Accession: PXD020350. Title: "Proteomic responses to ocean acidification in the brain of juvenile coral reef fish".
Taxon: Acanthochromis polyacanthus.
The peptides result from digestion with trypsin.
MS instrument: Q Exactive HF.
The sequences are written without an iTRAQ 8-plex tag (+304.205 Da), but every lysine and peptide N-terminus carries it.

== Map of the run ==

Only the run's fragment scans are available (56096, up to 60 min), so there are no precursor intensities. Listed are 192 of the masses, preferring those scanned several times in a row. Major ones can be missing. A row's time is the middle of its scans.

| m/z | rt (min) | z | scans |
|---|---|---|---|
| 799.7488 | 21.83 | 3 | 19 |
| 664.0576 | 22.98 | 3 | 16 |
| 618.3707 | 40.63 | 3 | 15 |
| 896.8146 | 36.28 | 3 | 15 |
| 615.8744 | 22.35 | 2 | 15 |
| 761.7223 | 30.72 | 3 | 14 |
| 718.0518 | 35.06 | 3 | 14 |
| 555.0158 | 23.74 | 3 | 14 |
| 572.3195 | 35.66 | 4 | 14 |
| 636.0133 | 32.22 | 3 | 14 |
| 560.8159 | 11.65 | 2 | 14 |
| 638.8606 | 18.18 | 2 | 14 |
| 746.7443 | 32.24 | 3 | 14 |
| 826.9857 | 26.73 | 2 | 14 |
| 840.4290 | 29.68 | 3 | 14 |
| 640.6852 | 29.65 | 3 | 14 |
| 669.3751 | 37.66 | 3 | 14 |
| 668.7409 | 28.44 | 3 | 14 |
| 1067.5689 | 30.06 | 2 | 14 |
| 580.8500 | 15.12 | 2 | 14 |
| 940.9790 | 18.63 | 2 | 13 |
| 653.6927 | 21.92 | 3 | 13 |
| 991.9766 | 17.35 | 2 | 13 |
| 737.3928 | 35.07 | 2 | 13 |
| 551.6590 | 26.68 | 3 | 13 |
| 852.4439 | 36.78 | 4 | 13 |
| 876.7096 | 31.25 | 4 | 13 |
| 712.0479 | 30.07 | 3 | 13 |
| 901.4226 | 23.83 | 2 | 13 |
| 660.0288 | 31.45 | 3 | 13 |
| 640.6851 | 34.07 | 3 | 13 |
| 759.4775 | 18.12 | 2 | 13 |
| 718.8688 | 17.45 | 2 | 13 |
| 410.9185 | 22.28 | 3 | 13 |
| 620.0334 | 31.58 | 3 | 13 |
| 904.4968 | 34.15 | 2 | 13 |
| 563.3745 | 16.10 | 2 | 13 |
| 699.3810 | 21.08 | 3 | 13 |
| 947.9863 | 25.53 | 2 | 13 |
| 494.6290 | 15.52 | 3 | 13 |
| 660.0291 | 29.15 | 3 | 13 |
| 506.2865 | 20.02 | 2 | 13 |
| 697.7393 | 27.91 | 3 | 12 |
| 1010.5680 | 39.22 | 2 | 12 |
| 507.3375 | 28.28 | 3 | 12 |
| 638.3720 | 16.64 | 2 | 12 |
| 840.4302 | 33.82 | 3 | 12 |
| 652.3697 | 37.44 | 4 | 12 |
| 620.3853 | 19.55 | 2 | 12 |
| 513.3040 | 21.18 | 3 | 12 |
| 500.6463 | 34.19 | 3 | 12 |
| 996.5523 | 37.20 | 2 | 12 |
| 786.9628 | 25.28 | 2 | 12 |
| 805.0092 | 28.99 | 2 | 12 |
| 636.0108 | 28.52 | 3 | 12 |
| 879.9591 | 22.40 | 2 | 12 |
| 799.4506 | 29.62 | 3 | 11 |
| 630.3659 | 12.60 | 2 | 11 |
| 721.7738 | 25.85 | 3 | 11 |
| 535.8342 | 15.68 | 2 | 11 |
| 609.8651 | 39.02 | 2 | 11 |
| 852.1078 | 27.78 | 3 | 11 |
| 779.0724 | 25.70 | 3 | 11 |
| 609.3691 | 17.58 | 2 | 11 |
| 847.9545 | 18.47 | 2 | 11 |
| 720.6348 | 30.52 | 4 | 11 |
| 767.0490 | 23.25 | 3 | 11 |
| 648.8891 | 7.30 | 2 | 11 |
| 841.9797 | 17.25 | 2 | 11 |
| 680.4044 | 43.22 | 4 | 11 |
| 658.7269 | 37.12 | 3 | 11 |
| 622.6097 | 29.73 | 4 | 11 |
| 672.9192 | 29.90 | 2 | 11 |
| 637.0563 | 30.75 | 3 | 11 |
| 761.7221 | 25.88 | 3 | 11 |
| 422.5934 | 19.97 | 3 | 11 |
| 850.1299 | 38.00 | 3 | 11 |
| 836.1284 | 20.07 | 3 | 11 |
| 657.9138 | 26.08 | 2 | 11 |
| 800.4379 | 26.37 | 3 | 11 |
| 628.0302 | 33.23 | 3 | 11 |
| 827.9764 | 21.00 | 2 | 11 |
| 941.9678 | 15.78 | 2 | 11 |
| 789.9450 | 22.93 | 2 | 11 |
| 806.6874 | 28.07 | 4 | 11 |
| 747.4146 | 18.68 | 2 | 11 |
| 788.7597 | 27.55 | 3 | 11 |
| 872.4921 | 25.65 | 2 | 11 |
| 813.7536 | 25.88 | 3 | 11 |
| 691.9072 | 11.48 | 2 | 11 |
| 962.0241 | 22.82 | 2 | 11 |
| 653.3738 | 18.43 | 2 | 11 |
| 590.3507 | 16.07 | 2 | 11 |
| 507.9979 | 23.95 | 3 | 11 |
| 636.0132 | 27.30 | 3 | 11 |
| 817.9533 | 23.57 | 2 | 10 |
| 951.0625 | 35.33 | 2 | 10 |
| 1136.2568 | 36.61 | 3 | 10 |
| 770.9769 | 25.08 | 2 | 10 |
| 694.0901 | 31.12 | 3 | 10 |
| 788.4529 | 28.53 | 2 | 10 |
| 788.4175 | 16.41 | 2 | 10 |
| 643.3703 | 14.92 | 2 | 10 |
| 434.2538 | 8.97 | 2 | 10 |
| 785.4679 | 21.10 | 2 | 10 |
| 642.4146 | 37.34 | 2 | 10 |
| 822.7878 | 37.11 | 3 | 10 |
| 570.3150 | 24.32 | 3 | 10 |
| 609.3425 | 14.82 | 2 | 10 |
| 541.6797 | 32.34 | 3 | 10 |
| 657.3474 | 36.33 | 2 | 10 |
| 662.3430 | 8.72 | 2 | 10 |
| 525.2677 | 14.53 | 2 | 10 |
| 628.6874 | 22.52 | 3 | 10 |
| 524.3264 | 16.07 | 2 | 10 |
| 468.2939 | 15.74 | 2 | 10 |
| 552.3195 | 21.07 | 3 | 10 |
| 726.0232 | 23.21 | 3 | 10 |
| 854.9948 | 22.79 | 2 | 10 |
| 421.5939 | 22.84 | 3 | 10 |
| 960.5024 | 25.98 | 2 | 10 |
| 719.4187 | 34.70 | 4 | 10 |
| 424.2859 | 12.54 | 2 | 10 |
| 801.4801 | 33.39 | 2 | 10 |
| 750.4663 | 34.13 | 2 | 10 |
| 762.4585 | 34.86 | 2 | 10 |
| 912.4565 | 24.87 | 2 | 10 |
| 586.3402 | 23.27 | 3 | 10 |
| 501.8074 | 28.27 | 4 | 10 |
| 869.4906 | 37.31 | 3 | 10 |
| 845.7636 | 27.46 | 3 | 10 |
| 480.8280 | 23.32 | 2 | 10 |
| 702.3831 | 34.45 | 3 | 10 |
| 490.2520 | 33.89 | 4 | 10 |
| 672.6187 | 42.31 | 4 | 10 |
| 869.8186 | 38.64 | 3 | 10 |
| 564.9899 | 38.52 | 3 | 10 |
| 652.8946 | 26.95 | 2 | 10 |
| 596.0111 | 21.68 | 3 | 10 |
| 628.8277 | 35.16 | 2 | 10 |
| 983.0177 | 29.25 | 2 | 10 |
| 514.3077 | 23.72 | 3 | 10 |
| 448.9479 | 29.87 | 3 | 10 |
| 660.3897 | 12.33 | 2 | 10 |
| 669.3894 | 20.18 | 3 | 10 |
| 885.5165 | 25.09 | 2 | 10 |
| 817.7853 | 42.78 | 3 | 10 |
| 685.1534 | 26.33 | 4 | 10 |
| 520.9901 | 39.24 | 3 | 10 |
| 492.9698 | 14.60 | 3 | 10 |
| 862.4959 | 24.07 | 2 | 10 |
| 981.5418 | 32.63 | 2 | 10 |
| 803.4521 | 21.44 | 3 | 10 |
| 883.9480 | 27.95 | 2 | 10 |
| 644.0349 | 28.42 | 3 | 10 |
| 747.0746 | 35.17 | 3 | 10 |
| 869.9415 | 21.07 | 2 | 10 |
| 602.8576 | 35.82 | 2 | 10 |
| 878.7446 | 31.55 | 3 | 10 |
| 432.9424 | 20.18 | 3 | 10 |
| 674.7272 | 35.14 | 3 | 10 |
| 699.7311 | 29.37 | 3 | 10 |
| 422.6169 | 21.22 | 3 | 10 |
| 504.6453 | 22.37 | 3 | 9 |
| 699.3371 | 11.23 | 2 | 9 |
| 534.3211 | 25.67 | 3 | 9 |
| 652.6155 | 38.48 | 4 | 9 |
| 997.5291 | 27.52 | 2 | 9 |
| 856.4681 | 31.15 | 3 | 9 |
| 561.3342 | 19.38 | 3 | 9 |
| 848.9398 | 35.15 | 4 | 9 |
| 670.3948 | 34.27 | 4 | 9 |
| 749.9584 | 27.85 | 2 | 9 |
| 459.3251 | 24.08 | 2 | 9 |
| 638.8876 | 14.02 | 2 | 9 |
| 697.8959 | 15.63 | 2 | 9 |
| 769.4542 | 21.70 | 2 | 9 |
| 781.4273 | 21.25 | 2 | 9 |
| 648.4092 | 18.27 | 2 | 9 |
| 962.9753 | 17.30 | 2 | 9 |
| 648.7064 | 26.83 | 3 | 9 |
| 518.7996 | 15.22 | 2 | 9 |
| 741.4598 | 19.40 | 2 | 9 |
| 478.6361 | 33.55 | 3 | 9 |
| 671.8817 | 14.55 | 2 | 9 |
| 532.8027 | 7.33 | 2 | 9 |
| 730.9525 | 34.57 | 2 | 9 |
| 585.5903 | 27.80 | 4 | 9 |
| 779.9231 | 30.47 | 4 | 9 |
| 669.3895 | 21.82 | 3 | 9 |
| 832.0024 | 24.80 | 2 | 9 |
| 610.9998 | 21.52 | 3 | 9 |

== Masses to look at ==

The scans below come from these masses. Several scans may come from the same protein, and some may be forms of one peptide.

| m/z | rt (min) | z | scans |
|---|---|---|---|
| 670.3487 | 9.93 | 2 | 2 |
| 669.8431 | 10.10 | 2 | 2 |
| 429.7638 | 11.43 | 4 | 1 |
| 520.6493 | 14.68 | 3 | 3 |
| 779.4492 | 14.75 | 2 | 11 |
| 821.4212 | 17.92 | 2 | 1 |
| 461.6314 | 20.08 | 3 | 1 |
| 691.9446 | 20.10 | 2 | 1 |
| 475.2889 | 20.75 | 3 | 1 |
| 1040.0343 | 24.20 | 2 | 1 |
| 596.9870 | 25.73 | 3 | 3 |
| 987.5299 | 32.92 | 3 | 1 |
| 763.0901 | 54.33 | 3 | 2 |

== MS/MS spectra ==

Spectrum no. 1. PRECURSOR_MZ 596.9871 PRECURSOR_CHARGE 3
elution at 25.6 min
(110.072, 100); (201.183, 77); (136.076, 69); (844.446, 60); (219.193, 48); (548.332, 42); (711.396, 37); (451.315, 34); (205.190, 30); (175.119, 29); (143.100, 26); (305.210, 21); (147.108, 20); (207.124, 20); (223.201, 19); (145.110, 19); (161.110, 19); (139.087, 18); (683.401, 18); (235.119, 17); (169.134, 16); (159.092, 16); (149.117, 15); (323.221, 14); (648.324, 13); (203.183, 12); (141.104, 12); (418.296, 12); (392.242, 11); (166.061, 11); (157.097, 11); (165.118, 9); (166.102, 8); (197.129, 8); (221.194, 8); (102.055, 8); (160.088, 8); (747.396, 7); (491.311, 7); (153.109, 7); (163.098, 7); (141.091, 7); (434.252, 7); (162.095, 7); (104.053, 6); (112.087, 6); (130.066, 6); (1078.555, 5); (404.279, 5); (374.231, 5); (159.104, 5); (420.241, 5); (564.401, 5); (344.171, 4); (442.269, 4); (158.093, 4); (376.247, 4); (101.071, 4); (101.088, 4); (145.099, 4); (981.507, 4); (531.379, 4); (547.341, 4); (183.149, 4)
Peptide call: SVGYPHPVWTWR
Certainty: 0.99
Protein: Neuroplastin a (A0A3Q1GA54)
Interpreted peaks:
(110.072, 100) (imm. H); (201.183, 77) (?); (136.076, 69) (imm. Y); (844.446, 60) (y6); (219.193, 48) (?); (548.332, 42) (b3); (711.396, 37) (b4); (451.315, 34) (?); (205.190, 30) (?); (175.119, 29) (y1); (143.100, 26) (?); (305.210, 21) (whole tag); (147.108, 20) (?); (207.124, 20) (?); (223.201, 19) (?); (145.110, 19) (?); (161.110, 19) (?); (139.087, 18) (?); (683.401, 18) (a4); (235.119, 17) (?); (169.134, 16) (?); (159.092, 16) (imm. W); (149.117, 15) (?); (323.221, 14) (?); (648.324, 13) (y4); (203.183, 12) (?); (141.104, 12) (?); (418.296, 12) (?); (392.242, 11) (b1); (166.061, 11) (?); (157.097, 11) (?); (165.118, 9) (?); (166.102, 8) (?); (197.129, 8) (?); (221.194, 8) (?); (102.055, 8) (?); (160.088, 8) (?); (747.396, 7) (y5); (491.311, 7) (b2); (153.109, 7) (?); (163.098, 7) (?); (141.091, 7) (?); (434.252, 7) (?); (162.095, 7) (?); (104.053, 6) (?); (112.087, 6) (imm. R-NH3); (130.066, 6) (?); (1078.555, 5) (y8); (404.279, 5) (?); (374.231, 5) (?); (159.104, 5) (?); (420.241, 5) (?); (564.401, 5) (?); (344.171, 4) (y2-NH3); (442.269, 4) (?); (158.093, 4) (y1-NH3); (376.247, 4) (?); (101.071, 4) (?); (101.088, 4) (?); (145.099, 4) (?); (981.507, 4) (y7); (531.379, 4) (?); (547.341, 4) (?); (183.149, 4) (?)

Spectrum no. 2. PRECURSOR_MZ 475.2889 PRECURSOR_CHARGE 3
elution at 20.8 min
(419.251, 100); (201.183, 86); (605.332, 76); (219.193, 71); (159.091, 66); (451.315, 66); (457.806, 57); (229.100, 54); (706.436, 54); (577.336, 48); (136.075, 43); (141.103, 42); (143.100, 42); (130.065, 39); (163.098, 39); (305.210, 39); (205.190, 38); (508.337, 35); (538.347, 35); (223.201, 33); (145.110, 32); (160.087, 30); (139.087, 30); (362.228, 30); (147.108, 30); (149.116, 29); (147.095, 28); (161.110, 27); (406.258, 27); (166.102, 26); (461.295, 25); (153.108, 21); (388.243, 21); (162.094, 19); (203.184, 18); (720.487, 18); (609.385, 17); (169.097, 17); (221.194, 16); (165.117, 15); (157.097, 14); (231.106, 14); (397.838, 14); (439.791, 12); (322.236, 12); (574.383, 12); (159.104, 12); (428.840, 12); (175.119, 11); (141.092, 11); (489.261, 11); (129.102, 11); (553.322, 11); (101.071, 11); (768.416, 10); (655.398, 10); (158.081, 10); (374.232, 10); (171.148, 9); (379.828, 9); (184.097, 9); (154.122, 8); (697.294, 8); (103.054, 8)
Peptide call: NWIPASK
Certainty: 0.65
Other contenders: NWLPASK - 0.35
The I/L forms fit the peaks equally well.
Protein: Homer scaffold protein 3 (HOMER3, A0A3Q1FUM8)
Interpreted peaks (top candidate):
(419.251, 100) (b1); (201.183, 86) (?); (605.332, 76) (b2); (219.193, 71) (?); (159.091, 66) (imm. W); (451.315, 66) (y1); (457.806, 57) (?); (229.100, 54) (?); (706.436, 54) (y4); (577.336, 48) (a2); (136.075, 43) (?); (141.103, 42) (?); (143.100, 42) (?); (130.065, 39) (?); (163.098, 39) (?); (305.210, 39) (whole tag); (205.190, 38) (?); (508.337, 35) (?); (538.347, 35) (y2); (223.201, 33) (?); (145.110, 32) (?); (160.087, 30) (?); (139.087, 30) (?); (362.228, 30) (?); (147.108, 30) (?); (149.116, 29) (?); (147.095, 28) (?); (161.110, 27) (?); (406.258, 27) (?); (166.102, 26) (?); (461.295, 25) (?); (153.108, 21) (?); (388.243, 21) (?); (162.094, 19) (?); (203.184, 18) (?); (720.487, 18) (?); (609.385, 17) (y3); (169.097, 17) (?); (221.194, 16) (?); (165.117, 15) (?); (157.097, 14) (?); (231.106, 14) (?); (397.838, 14) (?); (439.791, 12) (?); (322.236, 12) (?); (574.383, 12) (?); (159.104, 12) (?); (428.840, 12) (?); (175.119, 11) (?); (141.092, 11) (?); (489.261, 11) (?); (129.102, 11) (?); (553.322, 11) (?); (101.071, 11) (?); (768.416, 10) (?); (655.398, 10) (?); (158.081, 10) (?); (374.232, 10) (?); (171.148, 9) (?); (379.828, 9) (?); (184.097, 9) (?); (154.122, 8) (?); (697.294, 8) (?); (103.054, 8) (?)

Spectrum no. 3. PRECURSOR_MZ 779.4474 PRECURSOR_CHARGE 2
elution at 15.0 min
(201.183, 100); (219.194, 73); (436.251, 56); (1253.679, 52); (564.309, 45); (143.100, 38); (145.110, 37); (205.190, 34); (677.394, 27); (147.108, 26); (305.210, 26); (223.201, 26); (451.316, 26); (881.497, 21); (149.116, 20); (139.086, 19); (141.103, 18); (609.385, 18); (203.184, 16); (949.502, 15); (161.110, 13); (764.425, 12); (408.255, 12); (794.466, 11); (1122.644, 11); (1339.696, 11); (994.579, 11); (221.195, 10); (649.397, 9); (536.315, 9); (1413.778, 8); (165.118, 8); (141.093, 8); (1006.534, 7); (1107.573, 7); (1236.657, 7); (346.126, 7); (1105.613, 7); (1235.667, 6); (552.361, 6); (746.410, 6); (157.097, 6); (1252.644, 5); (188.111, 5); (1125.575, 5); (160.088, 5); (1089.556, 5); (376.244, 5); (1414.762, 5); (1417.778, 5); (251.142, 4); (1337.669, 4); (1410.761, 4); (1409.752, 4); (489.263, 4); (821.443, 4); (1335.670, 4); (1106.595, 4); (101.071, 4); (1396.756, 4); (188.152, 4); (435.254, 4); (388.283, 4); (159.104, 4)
Peptide call: MQLSGQGTK
Certainty: 0.99
Protein: Solute carrier family 25 member 11 (A0A3Q1EJX2)
Interpreted peaks:
(201.183, 100) (?); (219.194, 73) (?); (436.251, 56) (b1); (1253.679, 52) (?); (564.309, 45) (b2); (143.100, 38) (?); (145.110, 37) (?); (205.190, 34) (?); (677.394, 27) (b3); (147.108, 26) (?); (305.210, 26) (whole tag); (223.201, 26) (?); (451.316, 26) (y1); (881.497, 21) (y6); (149.116, 20) (?); (139.086, 19) (?); (141.103, 18) (?); (609.385, 18) (y3); (203.184, 16) (?); (949.502, 15) (b6); (161.110, 13) (?); (764.425, 12) (b4); (408.255, 12) (a1); (794.466, 11) (y5); (1122.644, 11) (y8); (1339.696, 11) (?); (994.579, 11) (y7); (221.195, 10) (?); (649.397, 9) (a3); (536.315, 9) (a2); (1413.778, 8) (?); (165.118, 8) (?); (141.093, 8) (?); (1006.534, 7) (b7); (1107.573, 7) (b8); (1236.657, 7) (?); (346.126, 7) (?); (1105.613, 7) (y8-NH3); (1235.667, 6) (?); (552.361, 6) (y2); (746.410, 6) (b4-H2O); (157.097, 6) (?); (1252.644, 5) (?); (188.111, 5) (?); (1125.575, 5) (?); (160.088, 5) (?); (1089.556, 5) (b8-H2O); (376.244, 5) (?); (1414.762, 5) (?); (1417.778, 5) (?); (251.142, 4) (?); (1337.669, 4) (?); (1410.761, 4) (?); (1409.752, 4) (?); (489.263, 4) (?); (821.443, 4) (b5); (1335.670, 4) (?); (1106.595, 4) (?); (101.071, 4) (imm. Q); (1396.756, 4) (?); (188.152, 4) (?); (435.254, 4) (?); (388.283, 4) (?); (159.104, 4) (?)

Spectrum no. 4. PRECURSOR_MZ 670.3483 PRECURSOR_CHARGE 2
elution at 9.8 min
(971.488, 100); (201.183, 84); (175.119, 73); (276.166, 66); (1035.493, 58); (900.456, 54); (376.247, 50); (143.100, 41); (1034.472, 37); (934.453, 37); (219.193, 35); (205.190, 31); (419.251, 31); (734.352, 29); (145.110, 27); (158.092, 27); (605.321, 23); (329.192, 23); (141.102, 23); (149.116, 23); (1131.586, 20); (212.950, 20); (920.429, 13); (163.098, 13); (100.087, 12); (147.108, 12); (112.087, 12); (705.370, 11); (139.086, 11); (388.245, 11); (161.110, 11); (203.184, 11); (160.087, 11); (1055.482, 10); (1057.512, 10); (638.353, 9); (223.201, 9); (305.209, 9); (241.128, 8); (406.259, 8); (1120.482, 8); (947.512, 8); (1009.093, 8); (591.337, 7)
Peptide call: NGEEISETR via the M+1 peak
Certainty: 0.85
Protein: Neuroplastin a (A0A3Q1GA54)
Interpreted peaks:
(971.488, 100) (?); (201.183, 84) (?); (175.119, 73) (y1); (276.166, 66) (y2); (1035.493, 58) (?); (900.456, 54) (?); (376.247, 50) (?); (143.100, 41) (?); (1034.472, 37) (?); (934.453, 37) (?); (219.193, 35) (?); (205.190, 31) (?); (419.251, 31) (b1); (734.352, 29) (b4); (145.110, 27) (?); (158.092, 27) (y1-NH3); (605.321, 23) (b3); (329.192, 23) (?); (141.102, 23) (?); (149.116, 23) (?); (1131.586, 20) (?); (212.950, 20) (?); (920.429, 13) (y8); (163.098, 13) (?); (100.087, 12) (?); (147.108, 12) (?); (112.087, 12) (imm. R-NH3); (705.370, 11) (?); (139.086, 11) (?); (388.245, 11) (?); (161.110, 11) (?); (203.184, 11) (?); (160.087, 11) (?); (1055.482, 10) (?); (1057.512, 10) (?); (638.353, 9) (?); (223.201, 9) (?); (305.209, 9) (?); (241.128, 8) (?); (406.259, 8) (?); (1120.482, 8) (?); (947.512, 8) (?); (1009.093, 8) (?); (591.337, 7) (?)

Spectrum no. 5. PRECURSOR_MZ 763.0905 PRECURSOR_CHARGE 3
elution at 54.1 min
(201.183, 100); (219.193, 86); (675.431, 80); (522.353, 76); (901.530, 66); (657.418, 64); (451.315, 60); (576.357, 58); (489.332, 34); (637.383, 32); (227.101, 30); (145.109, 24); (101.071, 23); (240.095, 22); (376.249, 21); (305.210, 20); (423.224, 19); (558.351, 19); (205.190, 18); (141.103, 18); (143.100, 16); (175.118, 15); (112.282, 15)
Peptide call: unknown

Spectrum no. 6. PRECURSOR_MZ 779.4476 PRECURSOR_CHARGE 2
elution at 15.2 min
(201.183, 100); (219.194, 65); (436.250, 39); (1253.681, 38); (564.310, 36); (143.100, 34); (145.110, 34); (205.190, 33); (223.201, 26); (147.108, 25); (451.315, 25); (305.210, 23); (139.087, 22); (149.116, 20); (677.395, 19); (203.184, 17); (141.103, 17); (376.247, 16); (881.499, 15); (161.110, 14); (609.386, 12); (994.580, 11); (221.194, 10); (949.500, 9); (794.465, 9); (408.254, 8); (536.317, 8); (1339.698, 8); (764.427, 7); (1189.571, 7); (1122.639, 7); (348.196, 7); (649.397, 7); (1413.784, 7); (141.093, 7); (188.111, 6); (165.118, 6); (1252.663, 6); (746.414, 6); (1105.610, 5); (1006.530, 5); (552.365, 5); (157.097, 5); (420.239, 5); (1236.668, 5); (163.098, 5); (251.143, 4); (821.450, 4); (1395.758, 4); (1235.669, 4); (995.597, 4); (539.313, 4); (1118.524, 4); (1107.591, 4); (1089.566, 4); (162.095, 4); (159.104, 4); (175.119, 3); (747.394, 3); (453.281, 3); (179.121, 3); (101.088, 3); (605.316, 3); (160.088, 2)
Same precursor as scan 3 and at about the same time. The peaks in common include scan 3's b7, y1, y2, y3, y5, y6, y7 and y8.
Peptide call: MQLSGQGTK
Certainty: 0.99
Protein: Solute carrier family 25 member 11 (A0A3Q1EJX2)
Interpreted peaks:
(201.183, 100) (?); (219.194, 65) (?); (436.250, 39) (b1); (1253.681, 38) (?); (564.310, 36) (b2); (143.100, 34) (?); (145.110, 34) (?); (205.190, 33) (?); (223.201, 26) (?); (147.108, 25) (?); (451.315, 25) (y1); (305.210, 23) (whole tag); (139.087, 22) (?); (149.116, 20) (?); (677.395, 19) (b3); (203.184, 17) (?); (141.103, 17) (?); (376.247, 16) (?); (881.499, 15) (y6); (161.110, 14) (?); (609.386, 12) (y3); (994.580, 11) (y7); (221.194, 10) (?); (949.500, 9) (b6); (794.465, 9) (y5); (408.254, 8) (a1); (536.317, 8) (a2); (1339.698, 8) (?); (764.427, 7) (b4); (1189.571, 7) (?); (1122.639, 7) (y8); (348.196, 7) (?); (649.397, 7) (a3); (1413.784, 7) (?); (141.093, 7) (?); (188.111, 6) (?); (165.118, 6) (?); (1252.663, 6) (?); (746.414, 6) (b4-H2O); (1105.610, 5) (y8-NH3); (1006.530, 5) (b7); (552.365, 5) (y2); (157.097, 5) (?); (420.239, 5) (?); (1236.668, 5) (?); (163.098, 5) (?); (251.143, 4) (?); (821.450, 4) (b5); (1395.758, 4) (?); (1235.669, 4) (?); (995.597, 4) (?); (539.313, 4) (?); (1118.524, 4) (?); (1107.591, 4) (?); (1089.566, 4) (b8-H2O); (162.095, 4) (?); (159.104, 4) (?); (175.119, 3) (?); (747.394, 3) (b4-NH3); (453.281, 3) (?); (179.121, 3) (?); (101.088, 3) (?); (605.316, 3) (?); (160.088, 2) (?)

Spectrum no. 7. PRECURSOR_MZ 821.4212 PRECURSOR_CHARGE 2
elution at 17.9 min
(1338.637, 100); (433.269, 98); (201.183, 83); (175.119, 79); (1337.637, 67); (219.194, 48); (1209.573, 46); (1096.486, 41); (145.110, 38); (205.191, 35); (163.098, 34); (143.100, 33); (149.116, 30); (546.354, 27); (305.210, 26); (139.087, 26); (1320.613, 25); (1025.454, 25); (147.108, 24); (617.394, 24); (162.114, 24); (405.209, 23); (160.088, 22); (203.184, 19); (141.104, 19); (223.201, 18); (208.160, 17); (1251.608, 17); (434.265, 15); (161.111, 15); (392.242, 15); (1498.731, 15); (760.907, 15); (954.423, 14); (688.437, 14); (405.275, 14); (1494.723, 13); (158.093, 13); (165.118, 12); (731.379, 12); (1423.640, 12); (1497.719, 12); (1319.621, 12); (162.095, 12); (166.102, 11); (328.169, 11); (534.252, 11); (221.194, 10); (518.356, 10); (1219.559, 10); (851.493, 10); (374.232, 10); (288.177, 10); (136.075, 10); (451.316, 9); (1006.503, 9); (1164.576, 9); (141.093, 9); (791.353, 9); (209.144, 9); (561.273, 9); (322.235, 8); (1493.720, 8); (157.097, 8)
Peptide call: QLAAYQEETER
Certainty: 0.99
Protein: Homer scaffold protein 3 (HOMER3, A0A3Q1FUM8)
Interpreted peaks:
(1338.637, 100) (?); (433.269, 98) (b1); (201.183, 83) (?); (175.119, 79) (y1); (1337.637, 67) (?); (219.194, 48) (?); (1209.573, 46) (y10); (1096.486, 41) (y9); (145.110, 38) (?); (205.191, 35) (?); (163.098, 34) (?); (143.100, 33) (?); (149.116, 30) (?); (546.354, 27) (b2); (305.210, 26) (whole tag); (139.087, 26) (?); (1320.613, 25) (?); (1025.454, 25) (y8); (147.108, 24) (?); (617.394, 24) (b3); (162.114, 24) (?); (405.209, 23) (y3); (160.088, 22) (?); (203.184, 19) (?); (141.104, 19) (?); (223.201, 18) (?); (208.160, 17) (?); (1251.608, 17) (?); (434.265, 15) (?); (161.111, 15) (?); (392.242, 15) (?); (1498.731, 15) (?); (760.907, 15) (?); (954.423, 14) (y7); (688.437, 14) (b4); (405.275, 14) (a1); (1494.723, 13) (?); (158.093, 13) (y1-NH3); (165.118, 12) (?); (731.379, 12) (?); (1423.640, 12) (?); (1497.719, 12) (?); (1319.621, 12) (?); (162.095, 12) (?); (166.102, 11) (?); (328.169, 11) (?); (534.252, 11) (y4); (221.194, 10) (?); (518.356, 10) (a2); (1219.559, 10) (?); (851.493, 10) (b5); (374.232, 10) (?); (288.177, 10) (?); (136.075, 10) (imm. Y); (451.316, 9) (?); (1006.503, 9) (?); (1164.576, 9) (?); (141.093, 9) (?); (791.353, 9) (y6); (209.144, 9) (?); (561.273, 9) (?); (322.235, 8) (?); (1493.720, 8) (?); (157.097, 8) (?)

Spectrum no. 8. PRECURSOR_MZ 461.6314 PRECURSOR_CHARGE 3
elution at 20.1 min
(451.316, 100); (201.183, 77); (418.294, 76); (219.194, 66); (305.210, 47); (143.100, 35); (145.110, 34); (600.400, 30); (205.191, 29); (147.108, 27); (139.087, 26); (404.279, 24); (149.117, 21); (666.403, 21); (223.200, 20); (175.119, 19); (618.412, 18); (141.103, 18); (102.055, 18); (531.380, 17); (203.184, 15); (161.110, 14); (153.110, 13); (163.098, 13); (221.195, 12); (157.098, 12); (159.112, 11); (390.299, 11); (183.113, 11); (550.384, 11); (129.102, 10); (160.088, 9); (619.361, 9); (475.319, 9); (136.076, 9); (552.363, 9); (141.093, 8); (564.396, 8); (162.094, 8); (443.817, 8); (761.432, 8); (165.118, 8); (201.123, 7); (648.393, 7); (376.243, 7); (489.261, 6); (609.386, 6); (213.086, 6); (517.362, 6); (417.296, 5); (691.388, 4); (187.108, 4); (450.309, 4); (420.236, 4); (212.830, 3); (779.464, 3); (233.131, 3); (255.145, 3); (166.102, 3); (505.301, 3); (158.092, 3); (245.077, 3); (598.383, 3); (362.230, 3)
Peptide call: IISVGGTK
Certainty: 0.99
Protein: Homer scaffold protein 3 (HOMER3, A0A3Q1FUM8)
Interpreted peaks:
(451.316, 100) (y1); (201.183, 77) (?); (418.294, 76) (b1); (219.194, 66) (?); (305.210, 47) (whole tag); (143.100, 35) (?); (145.110, 34) (?); (600.400, 30) (b3-H2O); (205.191, 29) (?); (147.108, 27) (?); (139.087, 26) (?); (404.279, 24) (?); (149.117, 21) (?); (666.403, 21) (y4); (223.200, 20) (?); (175.119, 19) (?); (618.412, 18) (b3); (141.103, 18) (?); (102.055, 18) (?); (531.380, 17) (b2); (203.184, 15) (?); (161.110, 14) (?); (153.110, 13) (?); (163.098, 13) (?); (221.195, 12) (?); (157.098, 12) (?); (159.112, 11) (?); (390.299, 11) (a1); (183.113, 11) (?); (550.384, 11) (?); (129.102, 10) (?); (160.088, 9) (?); (619.361, 9) (?); (475.319, 9) (?); (136.076, 9) (?); (552.363, 9) (y2); (141.093, 8) (?); (564.396, 8) (?); (162.094, 8) (?); (443.817, 8) (?); (761.432, 8) (?); (165.118, 8) (?); (201.123, 7) (?); (648.393, 7) (y4-H2O); (376.243, 7) (?); (489.261, 6) (?); (609.386, 6) (y3); (213.086, 6) (?); (517.362, 6) (?); (417.296, 5) (?); (691.388, 4) (?); (187.108, 4) (?); (450.309, 4) (?); (420.236, 4) (?); (212.830, 3) (?); (779.464, 3) (?); (233.131, 3) (?); (255.145, 3) (?); (166.102, 3) (?); (505.301, 3) (?); (158.092, 3) (?); (245.077, 3) (?); (598.383, 3) (?); (362.230, 3) (?)

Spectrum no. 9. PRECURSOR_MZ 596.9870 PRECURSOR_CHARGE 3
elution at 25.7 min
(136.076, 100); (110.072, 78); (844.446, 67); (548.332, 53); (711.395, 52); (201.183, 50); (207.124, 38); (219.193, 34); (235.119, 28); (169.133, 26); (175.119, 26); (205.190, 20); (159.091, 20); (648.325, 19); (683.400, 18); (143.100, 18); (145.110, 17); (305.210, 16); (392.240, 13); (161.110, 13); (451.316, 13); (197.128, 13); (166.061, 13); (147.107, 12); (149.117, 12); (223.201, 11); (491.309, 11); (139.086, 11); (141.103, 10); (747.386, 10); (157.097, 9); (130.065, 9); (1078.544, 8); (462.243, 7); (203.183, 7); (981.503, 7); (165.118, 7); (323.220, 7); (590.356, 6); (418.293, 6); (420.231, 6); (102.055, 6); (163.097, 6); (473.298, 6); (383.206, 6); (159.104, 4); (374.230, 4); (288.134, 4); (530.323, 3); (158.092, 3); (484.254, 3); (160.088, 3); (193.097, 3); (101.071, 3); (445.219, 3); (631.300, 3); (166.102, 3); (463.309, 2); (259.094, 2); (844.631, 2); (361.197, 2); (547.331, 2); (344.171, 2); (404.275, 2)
Same precursor as scan 1 and at about the same time. Shared peaks include scan 1's b3, b4, y1, y4, y5, y6, y7 and y8.
Peptide call: SVGYPHPVWTWR
Certainty: 0.99
Protein: Neuroplastin a (A0A3Q1GA54)
Interpreted peaks:
(136.076, 100) (imm. Y); (110.072, 78) (imm. H); (844.446, 67) (y6); (548.332, 53) (b3); (711.395, 52) (b4); (201.183, 50) (?); (207.124, 38) (internal PH-CO); (219.193, 34) (?); (235.119, 28) (internal PH); (169.133, 26) (internal PV-CO); (175.119, 26) (y1); (205.190, 20) (?); (159.091, 20) (imm. W); (648.325, 19) (y4); (683.400, 18) (a4); (143.100, 18) (?); (145.110, 17) (?); (305.210, 16) (whole tag); (392.240, 13) (b1); (161.110, 13) (?); (451.316, 13) (?); (197.128, 13) (internal PV); (166.061, 13) (?); (147.107, 12) (?); (149.117, 12) (?); (223.201, 11) (?); (491.309, 11) (b2); (139.086, 11) (?); (141.103, 10) (?); (747.386, 10) (y5); (157.097, 9) (internal VG); (130.065, 9) (?); (1078.544, 8) (y8); (462.243, 7) (y3); (203.183, 7) (?); (981.503, 7) (y7); (165.118, 7) (?); (323.220, 7) (?); (590.356, 6) (?); (418.293, 6) (?); (420.231, 6) (?); (102.055, 6) (?); (163.097, 6) (?); (473.298, 6) (b2-H2O); (383.206, 6) (internal PVW); (159.104, 4) (?); (374.230, 4) (?); (288.134, 4) (internal WT); (530.323, 3) (b3-H2O); (158.092, 3) (y1-NH3); (484.254, 3) (internal PVWT); (160.088, 3) (?); (193.097, 3) (?); (101.071, 3) (?); (445.219, 3) (y3-NH3); (631.300, 3) (y4-NH3); (166.102, 3) (?); (463.309, 2) (?); (259.094, 2) (?); (844.631, 2) (?); (361.197, 2) (y2); (547.331, 2) (?); (344.171, 2) (y2-NH3); (404.275, 2) (?)

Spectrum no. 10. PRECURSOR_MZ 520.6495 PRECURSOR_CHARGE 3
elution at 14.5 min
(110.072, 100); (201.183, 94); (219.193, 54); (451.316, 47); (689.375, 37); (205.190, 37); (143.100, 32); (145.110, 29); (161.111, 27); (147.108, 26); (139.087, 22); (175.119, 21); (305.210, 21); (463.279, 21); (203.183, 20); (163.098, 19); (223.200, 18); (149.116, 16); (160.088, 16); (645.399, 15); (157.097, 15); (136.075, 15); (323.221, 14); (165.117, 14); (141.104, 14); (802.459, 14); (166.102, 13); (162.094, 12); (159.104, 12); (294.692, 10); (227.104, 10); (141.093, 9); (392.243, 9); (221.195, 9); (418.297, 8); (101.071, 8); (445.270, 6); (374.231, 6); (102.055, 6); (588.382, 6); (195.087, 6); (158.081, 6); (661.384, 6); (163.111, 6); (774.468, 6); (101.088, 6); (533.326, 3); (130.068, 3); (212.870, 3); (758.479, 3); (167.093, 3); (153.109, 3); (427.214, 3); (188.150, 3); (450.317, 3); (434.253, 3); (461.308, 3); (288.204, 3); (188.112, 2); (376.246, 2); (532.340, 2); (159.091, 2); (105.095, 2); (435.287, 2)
Peptide call: SAPEIIGHK
Certainty: 0.99
Protein: Neuroplastin a (A0A3Q1GA54)
Interpreted peaks:
(110.072, 100) (imm. H); (201.183, 94) (?); (219.193, 54) (?); (451.316, 47) (y1); (689.375, 37) (b4); (205.190, 37) (?); (143.100, 32) (?); (145.110, 29) (?); (161.111, 27) (?); (147.108, 26) (?); (139.087, 22) (?); (175.119, 21) (?); (305.210, 21) (whole tag); (463.279, 21) (b2); (203.183, 20) (?); (163.098, 19) (?); (223.200, 18) (?); (149.116, 16) (?); (160.088, 16) (?); (645.399, 15) (y3); (157.097, 15) (?); (136.075, 15) (?); (323.221, 14) (?); (165.117, 14) (?); (141.104, 14) (?); (802.459, 14) (b5); (166.102, 13) (?); (162.094, 12) (?); (159.104, 12) (?); (294.692, 10) (y2²⁺); (227.104, 10) (?); (141.093, 9) (?); (392.243, 9) (b1); (221.195, 9) (?); (418.297, 8) (?); (101.071, 8) (?); (445.270, 6) (b2-H2O); (374.231, 6) (?); (102.055, 6) (imm. E); (588.382, 6) (?); (195.087, 6) (?); (158.081, 6) (?); (661.384, 6) (a4); (163.111, 6) (?); (774.468, 6) (a5); (101.088, 6) (?); (533.326, 3) (?); (130.068, 3) (?); (212.870, 3) (?); (758.479, 3) (y4); (167.093, 3) (?); (153.109, 3) (?); (427.214, 3) (?); (188.150, 3) (?); (450.317, 3) (?); (434.253, 3) (?); (461.308, 3) (?); (288.204, 3) (?); (188.112, 2) (?); (376.246, 2) (?); (532.340, 2) (a3); (159.091, 2) (?); (105.095, 2) (?); (435.287, 2) (a2)

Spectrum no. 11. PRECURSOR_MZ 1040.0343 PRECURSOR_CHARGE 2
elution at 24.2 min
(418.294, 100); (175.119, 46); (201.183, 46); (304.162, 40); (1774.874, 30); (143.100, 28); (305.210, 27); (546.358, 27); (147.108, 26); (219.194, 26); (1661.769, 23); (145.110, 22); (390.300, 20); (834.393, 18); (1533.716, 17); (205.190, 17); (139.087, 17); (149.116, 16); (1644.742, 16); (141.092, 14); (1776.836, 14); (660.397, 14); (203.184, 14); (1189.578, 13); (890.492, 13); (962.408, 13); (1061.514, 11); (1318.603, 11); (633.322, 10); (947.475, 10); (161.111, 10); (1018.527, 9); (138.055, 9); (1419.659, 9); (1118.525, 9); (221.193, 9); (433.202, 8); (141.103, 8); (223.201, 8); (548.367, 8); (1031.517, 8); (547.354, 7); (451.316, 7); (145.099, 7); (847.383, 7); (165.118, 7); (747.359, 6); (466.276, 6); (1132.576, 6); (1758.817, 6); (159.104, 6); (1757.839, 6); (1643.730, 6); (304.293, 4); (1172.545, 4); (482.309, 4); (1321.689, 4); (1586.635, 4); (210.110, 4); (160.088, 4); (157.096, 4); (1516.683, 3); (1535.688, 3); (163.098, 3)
Peptide call: IQNTEQNLSNSLEER
Certainty: 0.99
Protein: Homer scaffold protein 3 (HOMER3, A0A3Q1FUM8)
Interpreted peaks:
(418.294, 100) (b1); (175.119, 46) (y1); (201.183, 46) (?); (304.162, 40) (y2); (1774.874, 30) (?); (143.100, 28) (?); (305.210, 27) (whole tag); (546.358, 27) (b2); (147.108, 26) (?); (219.194, 26) (?); (1661.769, 23) (y14); (145.110, 22) (?); (390.300, 20) (a1); (834.393, 18) (y7); (1533.716, 17) (y13); (205.190, 17) (?); (139.087, 17) (?); (149.116, 16) (?); (1644.742, 16) (y14-NH3); (141.092, 14) (?); (1776.836, 14) (?); (660.397, 14) (b3); (203.184, 14) (?); (1189.578, 13) (y10); (890.492, 13) (b5); (962.408, 13) (?); (1061.514, 11) (y9); (1318.603, 11) (y11); (633.322, 10) (y5); (947.475, 10) (y8); (161.111, 10) (?); (1018.527, 9) (b6); (138.055, 9) (?); (1419.659, 9) (y12); (1118.525, 9) (?); (221.193, 9) (?); (433.202, 8) (y3); (141.103, 8) (?); (223.201, 8) (?); (548.367, 8) (?); (1031.517, 8) (prec-NH3²⁺); (547.354, 7) (?); (451.316, 7) (?); (145.099, 7) (?); (847.383, 7) (?); (165.118, 7) (?); (747.359, 6) (y6); (466.276, 6) (?); (1132.576, 6) (b7); (1758.817, 6) (?); (159.104, 6) (?); (1757.839, 6) (?); (1643.730, 6) (y14-H2O); (304.293, 4) (?); (1172.545, 4) (y10-NH3); (482.309, 4) (?); (1321.689, 4) (?); (1586.635, 4) (?); (210.110, 4) (?); (160.088, 4) (?); (157.096, 4) (?); (1516.683, 3) (y13-NH3); (1535.688, 3) (?); (163.098, 3) (?)

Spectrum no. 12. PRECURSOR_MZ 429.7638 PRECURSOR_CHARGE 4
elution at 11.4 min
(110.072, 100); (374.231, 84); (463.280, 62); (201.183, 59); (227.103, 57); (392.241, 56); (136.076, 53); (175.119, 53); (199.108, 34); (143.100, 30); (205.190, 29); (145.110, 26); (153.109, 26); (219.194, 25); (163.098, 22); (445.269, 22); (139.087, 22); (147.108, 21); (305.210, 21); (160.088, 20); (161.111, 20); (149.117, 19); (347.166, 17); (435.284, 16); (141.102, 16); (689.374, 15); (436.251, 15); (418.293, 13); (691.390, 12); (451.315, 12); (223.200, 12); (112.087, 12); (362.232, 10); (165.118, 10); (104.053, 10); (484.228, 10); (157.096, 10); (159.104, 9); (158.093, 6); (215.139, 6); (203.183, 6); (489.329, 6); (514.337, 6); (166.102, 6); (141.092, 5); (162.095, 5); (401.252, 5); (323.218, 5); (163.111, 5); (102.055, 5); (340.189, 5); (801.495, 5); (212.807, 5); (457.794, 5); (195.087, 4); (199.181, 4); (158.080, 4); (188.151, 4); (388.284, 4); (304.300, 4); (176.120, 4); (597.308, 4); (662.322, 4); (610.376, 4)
Compared with scan 10, the neutral mass is about 156.10 Da heavier. Recurring here: that scan's b1, b2 and b4. Shifted by that mass: that scan's y3 to 801.495 (y4 here).
Peptide call: SAPEIIGHKR
Certainty: 0.99
Protein: Neuroplastin a (A0A3Q1GA54)
Interpreted peaks:
(110.072, 100) (imm. H); (374.231, 84) (?); (463.280, 62) (b2); (201.183, 59) (?); (227.103, 57) (?); (392.241, 56) (b1); (136.076, 53) (?); (175.119, 53) (y1); (199.108, 34) (?); (143.100, 30) (?); (205.190, 29) (?); (145.110, 26) (?); (153.109, 26) (?); (219.194, 25) (?); (163.098, 22) (?); (445.269, 22) (b2-H2O); (139.087, 22) (?); (147.108, 21) (?); (305.210, 21) (whole tag); (160.088, 20) (?); (161.111, 20) (?); (149.117, 19) (?); (347.166, 17) (?); (435.284, 16) (a2); (141.102, 16) (?); (689.374, 15) (b4); (436.251, 15) (?); (418.293, 13) (?); (691.390, 12) (?); (451.315, 12) (?); (223.200, 12) (?); (112.087, 12) (imm. R-NH3); (362.232, 10) (?); (165.118, 10) (?); (104.053, 10) (?); (484.228, 10) (?); (157.096, 10) (?); (159.104, 9) (?); (158.093, 6) (y1-NH3); (215.139, 6) (?); (203.183, 6) (?); (489.329, 6) (?); (514.337, 6) (y6²⁺); (166.102, 6) (?); (141.092, 5) (?); (162.095, 5) (?); (401.252, 5) (y4²⁺); (323.218, 5) (?); (163.111, 5) (?); (102.055, 5) (imm. E); (340.189, 5) (?); (801.495, 5) (y4); (212.807, 5) (?); (457.794, 5) (y5²⁺); (195.087, 4) (?); (199.181, 4) (?); (158.080, 4) (?); (188.151, 4) (?); (388.284, 4) (?); (304.300, 4) (?); (176.120, 4) (?); (597.308, 4) (?); (662.322, 4) (?); (610.376, 4) (?)

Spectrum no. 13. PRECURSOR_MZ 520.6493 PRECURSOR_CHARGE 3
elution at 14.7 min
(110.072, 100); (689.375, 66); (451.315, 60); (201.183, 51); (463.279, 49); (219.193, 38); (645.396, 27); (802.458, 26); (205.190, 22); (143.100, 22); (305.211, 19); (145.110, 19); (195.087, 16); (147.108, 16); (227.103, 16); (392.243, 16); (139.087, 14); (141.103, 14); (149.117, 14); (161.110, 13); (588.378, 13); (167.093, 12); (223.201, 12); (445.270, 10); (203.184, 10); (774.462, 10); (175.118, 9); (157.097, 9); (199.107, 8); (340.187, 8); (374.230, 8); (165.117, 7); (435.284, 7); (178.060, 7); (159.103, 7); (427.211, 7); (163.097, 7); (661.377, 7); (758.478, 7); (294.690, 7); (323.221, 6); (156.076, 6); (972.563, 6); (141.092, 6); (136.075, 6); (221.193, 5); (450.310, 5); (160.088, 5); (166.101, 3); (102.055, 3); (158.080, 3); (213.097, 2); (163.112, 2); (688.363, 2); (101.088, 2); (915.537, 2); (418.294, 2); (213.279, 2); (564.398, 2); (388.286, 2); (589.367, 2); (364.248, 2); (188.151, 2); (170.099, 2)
The same precursor as scan 10 and at about the same time. Shared peaks include scan 10's b1, b2, b4, b5, y1, y2²⁺, y3 and y4.
Peptide call: SAPEIIGHK
Certainty: 0.99
Protein: Neuroplastin a (A0A3Q1GA54)
Interpreted peaks:
(110.072, 100) (imm. H); (689.375, 66) (b4); (451.315, 60) (y1); (201.183, 51) (?); (463.279, 49) (b2); (219.193, 38) (?); (645.396, 27) (y3); (802.458, 26) (b5); (205.190, 22) (?); (143.100, 22) (?); (305.211, 19) (whole tag); (145.110, 19) (?); (195.087, 16) (internal GH); (147.108, 16) (?); (227.103, 16) (internal PE); (392.243, 16) (b1); (139.087, 14) (?); (141.103, 14) (?); (149.117, 14) (?); (161.110, 13) (?); (588.378, 13) (y2); (167.093, 12) (internal GH-CO); (223.201, 12) (?); (445.270, 10) (b2-H2O); (203.184, 10) (?); (774.462, 10) (a5); (175.118, 9) (?); (157.097, 9) (?); (199.107, 8) (internal PE-CO); (340.187, 8) (internal PEI); (374.230, 8) (?); (165.117, 7) (?); (435.284, 7) (a2); (178.060, 7) (?); (159.103, 7) (?); (427.211, 7) (?); (163.097, 7) (?); (661.377, 7) (a4); (758.478, 7) (y4); (294.690, 7) (y2²⁺); (323.221, 6) (?); (156.076, 6) (?); (972.563, 6) (b7); (141.092, 6) (?); (136.075, 6) (?); (221.193, 5) (?); (450.310, 5) (?); (160.088, 5) (?); (166.101, 3) (?); (102.055, 3) (imm. E); (158.080, 3) (?); (213.097, 2) (?); (163.112, 2) (?); (688.363, 2) (?); (101.088, 2) (?); (915.537, 2) (b6); (418.294, 2) (?); (213.279, 2) (?); (564.398, 2) (?); (388.286, 2) (?); (589.367, 2) (?); (364.248, 2) (a1); (188.151, 2) (?); (170.099, 2) (?)

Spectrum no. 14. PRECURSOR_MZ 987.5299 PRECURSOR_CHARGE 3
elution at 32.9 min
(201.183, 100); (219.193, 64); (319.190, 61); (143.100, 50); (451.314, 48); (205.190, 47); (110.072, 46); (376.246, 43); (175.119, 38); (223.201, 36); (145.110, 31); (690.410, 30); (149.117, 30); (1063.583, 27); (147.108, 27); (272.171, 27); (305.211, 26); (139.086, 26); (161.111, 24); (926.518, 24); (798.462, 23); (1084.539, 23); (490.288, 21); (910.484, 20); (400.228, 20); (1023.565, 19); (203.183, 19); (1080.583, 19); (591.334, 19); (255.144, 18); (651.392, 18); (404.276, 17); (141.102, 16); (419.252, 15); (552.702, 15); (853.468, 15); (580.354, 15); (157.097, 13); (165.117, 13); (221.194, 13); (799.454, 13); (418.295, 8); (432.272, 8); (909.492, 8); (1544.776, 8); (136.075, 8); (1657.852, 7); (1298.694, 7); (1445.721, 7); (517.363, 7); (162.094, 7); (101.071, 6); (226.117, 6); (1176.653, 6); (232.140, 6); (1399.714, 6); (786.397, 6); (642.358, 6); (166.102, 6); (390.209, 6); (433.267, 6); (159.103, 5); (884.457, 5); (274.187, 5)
Peptide call: ANTVYGLGFATEQQLHQFAEK
Certainty: 0.99
Protein: Homer scaffold protein 3 (HOMER3, A0A3Q1FUM8)
Interpreted peaks:
(201.183, 100) (?); (219.193, 64) (?); (319.190, 61) (?); (143.100, 50) (?); (451.314, 48) (y1); (205.190, 47) (?); (110.072, 46) (imm. H); (376.246, 43) (b1); (175.119, 38) (?); (223.201, 36) (?); (145.110, 31) (?); (690.410, 30) (b4); (149.117, 30) (?); (1063.583, 27) (y6); (147.108, 27) (?); (272.171, 27) (?); (305.211, 26) (whole tag); (139.086, 26) (?); (161.111, 24) (?); (926.518, 24) (y5); (798.462, 23) (y4); (1084.539, 23) (?); (490.288, 21) (b2); (910.484, 20) (b6); (400.228, 20) (?); (1023.565, 19) (b7); (203.183, 19) (?); (1080.583, 19) (b8); (591.334, 19) (b3); (255.144, 18) (?); (651.392, 18) (y3); (404.276, 17) (?); (141.102, 16) (?); (419.252, 15) (?); (552.702, 15) (?); (853.468, 15) (b5); (580.354, 15) (y2); (157.097, 13) (?); (165.117, 13) (?); (221.194, 13) (?); (799.454, 13) (?); (418.295, 8) (?); (432.272, 8) (?); (909.492, 8) (y5-NH3); (1544.776, 8) (y10-NH3); (136.075, 8) (imm. Y); (1657.852, 7) (?); (1298.694, 7) (b10); (1445.721, 7) (?); (517.363, 7) (?); (162.094, 7) (?); (101.071, 6) (imm. Q); (226.117, 6) (?); (1176.653, 6) (y7); (232.140, 6) (?); (1399.714, 6) (?); (786.397, 6) (?); (642.358, 6) (?); (166.102, 6) (?); (390.209, 6) (?); (433.267, 6) (?); (159.103, 5) (?); (884.457, 5) (?); (274.187, 5) (?)

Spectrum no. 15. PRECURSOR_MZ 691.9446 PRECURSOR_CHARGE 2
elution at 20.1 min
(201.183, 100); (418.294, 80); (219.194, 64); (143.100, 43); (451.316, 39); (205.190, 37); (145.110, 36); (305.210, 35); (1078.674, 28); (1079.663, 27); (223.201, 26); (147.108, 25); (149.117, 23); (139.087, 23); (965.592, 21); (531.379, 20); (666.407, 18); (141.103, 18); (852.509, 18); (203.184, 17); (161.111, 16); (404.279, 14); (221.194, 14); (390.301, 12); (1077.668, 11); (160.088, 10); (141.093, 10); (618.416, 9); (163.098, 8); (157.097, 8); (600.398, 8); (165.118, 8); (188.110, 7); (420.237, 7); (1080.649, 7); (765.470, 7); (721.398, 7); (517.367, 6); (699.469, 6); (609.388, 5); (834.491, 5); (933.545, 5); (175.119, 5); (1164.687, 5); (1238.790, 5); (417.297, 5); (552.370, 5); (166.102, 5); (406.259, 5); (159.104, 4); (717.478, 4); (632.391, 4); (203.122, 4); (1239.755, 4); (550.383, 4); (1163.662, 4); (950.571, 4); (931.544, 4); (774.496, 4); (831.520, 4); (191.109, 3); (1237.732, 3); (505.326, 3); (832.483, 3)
Same neutral mass as scan 8, at another charge and at about the same time. The peaks in common include scan 8's b1, b2, b3, y1, y2, y3 and y4.
Peptide call: IISVGGTK
Certainty: 0.99
Protein: Homer scaffold protein 3 (HOMER3, A0A3Q1FUM8)
Interpreted peaks:
(201.183, 100) (?); (418.294, 80) (b1); (219.194, 64) (?); (143.100, 43) (?); (451.316, 39) (y1); (205.190, 37) (?); (145.110, 36) (?); (305.210, 35) (whole tag); (1078.674, 28) (?); (1079.663, 27) (?); (223.201, 26) (?); (147.108, 25) (?); (149.117, 23) (?); (139.087, 23) (?); (965.592, 21) (y7); (531.379, 20) (b2); (666.407, 18) (y4); (141.103, 18) (?); (852.509, 18) (y6); (203.184, 17) (?); (161.111, 16) (?); (404.279, 14) (?); (221.194, 14) (?); (390.301, 12) (a1); (1077.668, 11) (?); (160.088, 10) (?); (141.093, 10) (?); (618.416, 9) (b3); (163.098, 8) (?); (157.097, 8) (?); (600.398, 8) (b3-H2O); (165.118, 8) (?); (188.110, 7) (?); (420.237, 7) (?); (1080.649, 7) (?); (765.470, 7) (y5); (721.398, 7) (?); (517.367, 6) (?); (699.469, 6) (b4-H2O); (609.388, 5) (y3); (834.491, 5) (y6-H2O); (933.545, 5) (?); (175.119, 5) (?); (1164.687, 5) (?); (1238.790, 5) (?); (417.297, 5) (?); (552.370, 5) (y2); (166.102, 5) (?); (406.259, 5) (?); (159.104, 4) (?); (717.478, 4) (b4); (632.391, 4) (?); (203.122, 4) (?); (1239.755, 4) (?); (550.383, 4) (?); (1163.662, 4) (?); (950.571, 4) (?); (931.544, 4) (?); (774.496, 4) (b5); (831.520, 4) (b6); (191.109, 3) (?); (1237.732, 3) (?); (505.326, 3) (?); (832.483, 3) (?)

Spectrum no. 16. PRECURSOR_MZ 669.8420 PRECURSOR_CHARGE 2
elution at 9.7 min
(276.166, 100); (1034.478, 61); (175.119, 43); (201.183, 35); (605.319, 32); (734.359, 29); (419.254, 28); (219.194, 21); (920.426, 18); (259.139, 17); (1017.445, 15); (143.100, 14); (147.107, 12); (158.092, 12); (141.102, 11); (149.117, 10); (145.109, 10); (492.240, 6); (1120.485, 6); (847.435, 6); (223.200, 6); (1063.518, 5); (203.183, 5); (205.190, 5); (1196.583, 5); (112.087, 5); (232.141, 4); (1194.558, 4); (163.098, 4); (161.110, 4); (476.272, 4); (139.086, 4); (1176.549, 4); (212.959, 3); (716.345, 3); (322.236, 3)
Peptide call: NGEEISETR
Certainty: 0.99
Protein: Neuroplastin a (A0A3Q1GA54)
Interpreted peaks:
(276.166, 100) (y2); (1034.478, 61) (?); (175.119, 43) (y1); (201.183, 35) (?); (605.319, 32) (b3); (734.359, 29) (b4); (419.254, 28) (b1); (219.194, 21) (?); (920.426, 18) (y8); (259.139, 17) (y2-NH3); (1017.445, 15) (?); (143.100, 14) (?); (147.107, 12) (?); (158.092, 12) (y1-NH3); (141.102, 11) (?); (149.117, 10) (?); (145.109, 10) (?); (492.240, 6) (y4); (1120.485, 6) (?); (847.435, 6) (b5); (223.200, 6) (?); (1063.518, 5) (b7); (203.183, 5) (?); (205.190, 5) (?); (1196.583, 5) (?); (112.087, 5) (imm. R-NH3); (232.141, 4) (?); (1194.558, 4) (?); (163.098, 4) (?); (161.110, 4) (?); (476.272, 4) (b2); (139.086, 4) (?); (1176.549, 4) (?); (212.959, 3) (?); (716.345, 3) (b4-H2O); (322.236, 3) (?)

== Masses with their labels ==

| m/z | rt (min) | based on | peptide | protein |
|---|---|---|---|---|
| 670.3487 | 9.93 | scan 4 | NGEEISETR via the M+1 peak | Neuroplastin a (A0A3Q1GA54) |
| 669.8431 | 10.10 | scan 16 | NGEEISETR | Neuroplastin a (A0A3Q1GA54) |
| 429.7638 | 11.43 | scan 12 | SAPEIIGHKR | Neuroplastin a (A0A3Q1GA54) |
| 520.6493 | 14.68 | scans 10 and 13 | SAPEIIGHK | Neuroplastin a (A0A3Q1GA54) |
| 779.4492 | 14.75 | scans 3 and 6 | MQLSGQGTK | Solute carrier family 25 member 11 (A0A3Q1EJX2) |
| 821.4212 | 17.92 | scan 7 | QLAAYQEETER | HOMER3 |
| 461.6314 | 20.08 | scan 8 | IISVGGTK | HOMER3 |
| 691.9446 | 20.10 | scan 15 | IISVGGTK | HOMER3 |
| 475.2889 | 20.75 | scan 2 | NWIPASK (I or L uncertain) | HOMER3 |
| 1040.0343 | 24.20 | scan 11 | IQNTEQNLSNSLEER | HOMER3 |
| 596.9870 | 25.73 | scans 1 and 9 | SVGYPHPVWTWR | Neuroplastin a (A0A3Q1GA54) |
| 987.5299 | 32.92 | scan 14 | ANTVYGLGFATEQQLHQFAEK | HOMER3 |
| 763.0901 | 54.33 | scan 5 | unknown | - |

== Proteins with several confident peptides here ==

- Scans 1, 4, 9, 10, 12, 13 and 16: 4 peptides of Neuroplastin a (A0A3Q1GA54). These scans cover residues 70-78, 119-128 and 144-155 of its 278 residues.
- Scans 2, 7, 8, 11, 14 and 15: 5 peptides of Homer scaffold protein 3 (HOMER3, A0A3Q1FUM8). These scans cover residues 29-35, 53-60, 88-108, 222-232 and 312-326 of its 360 residues.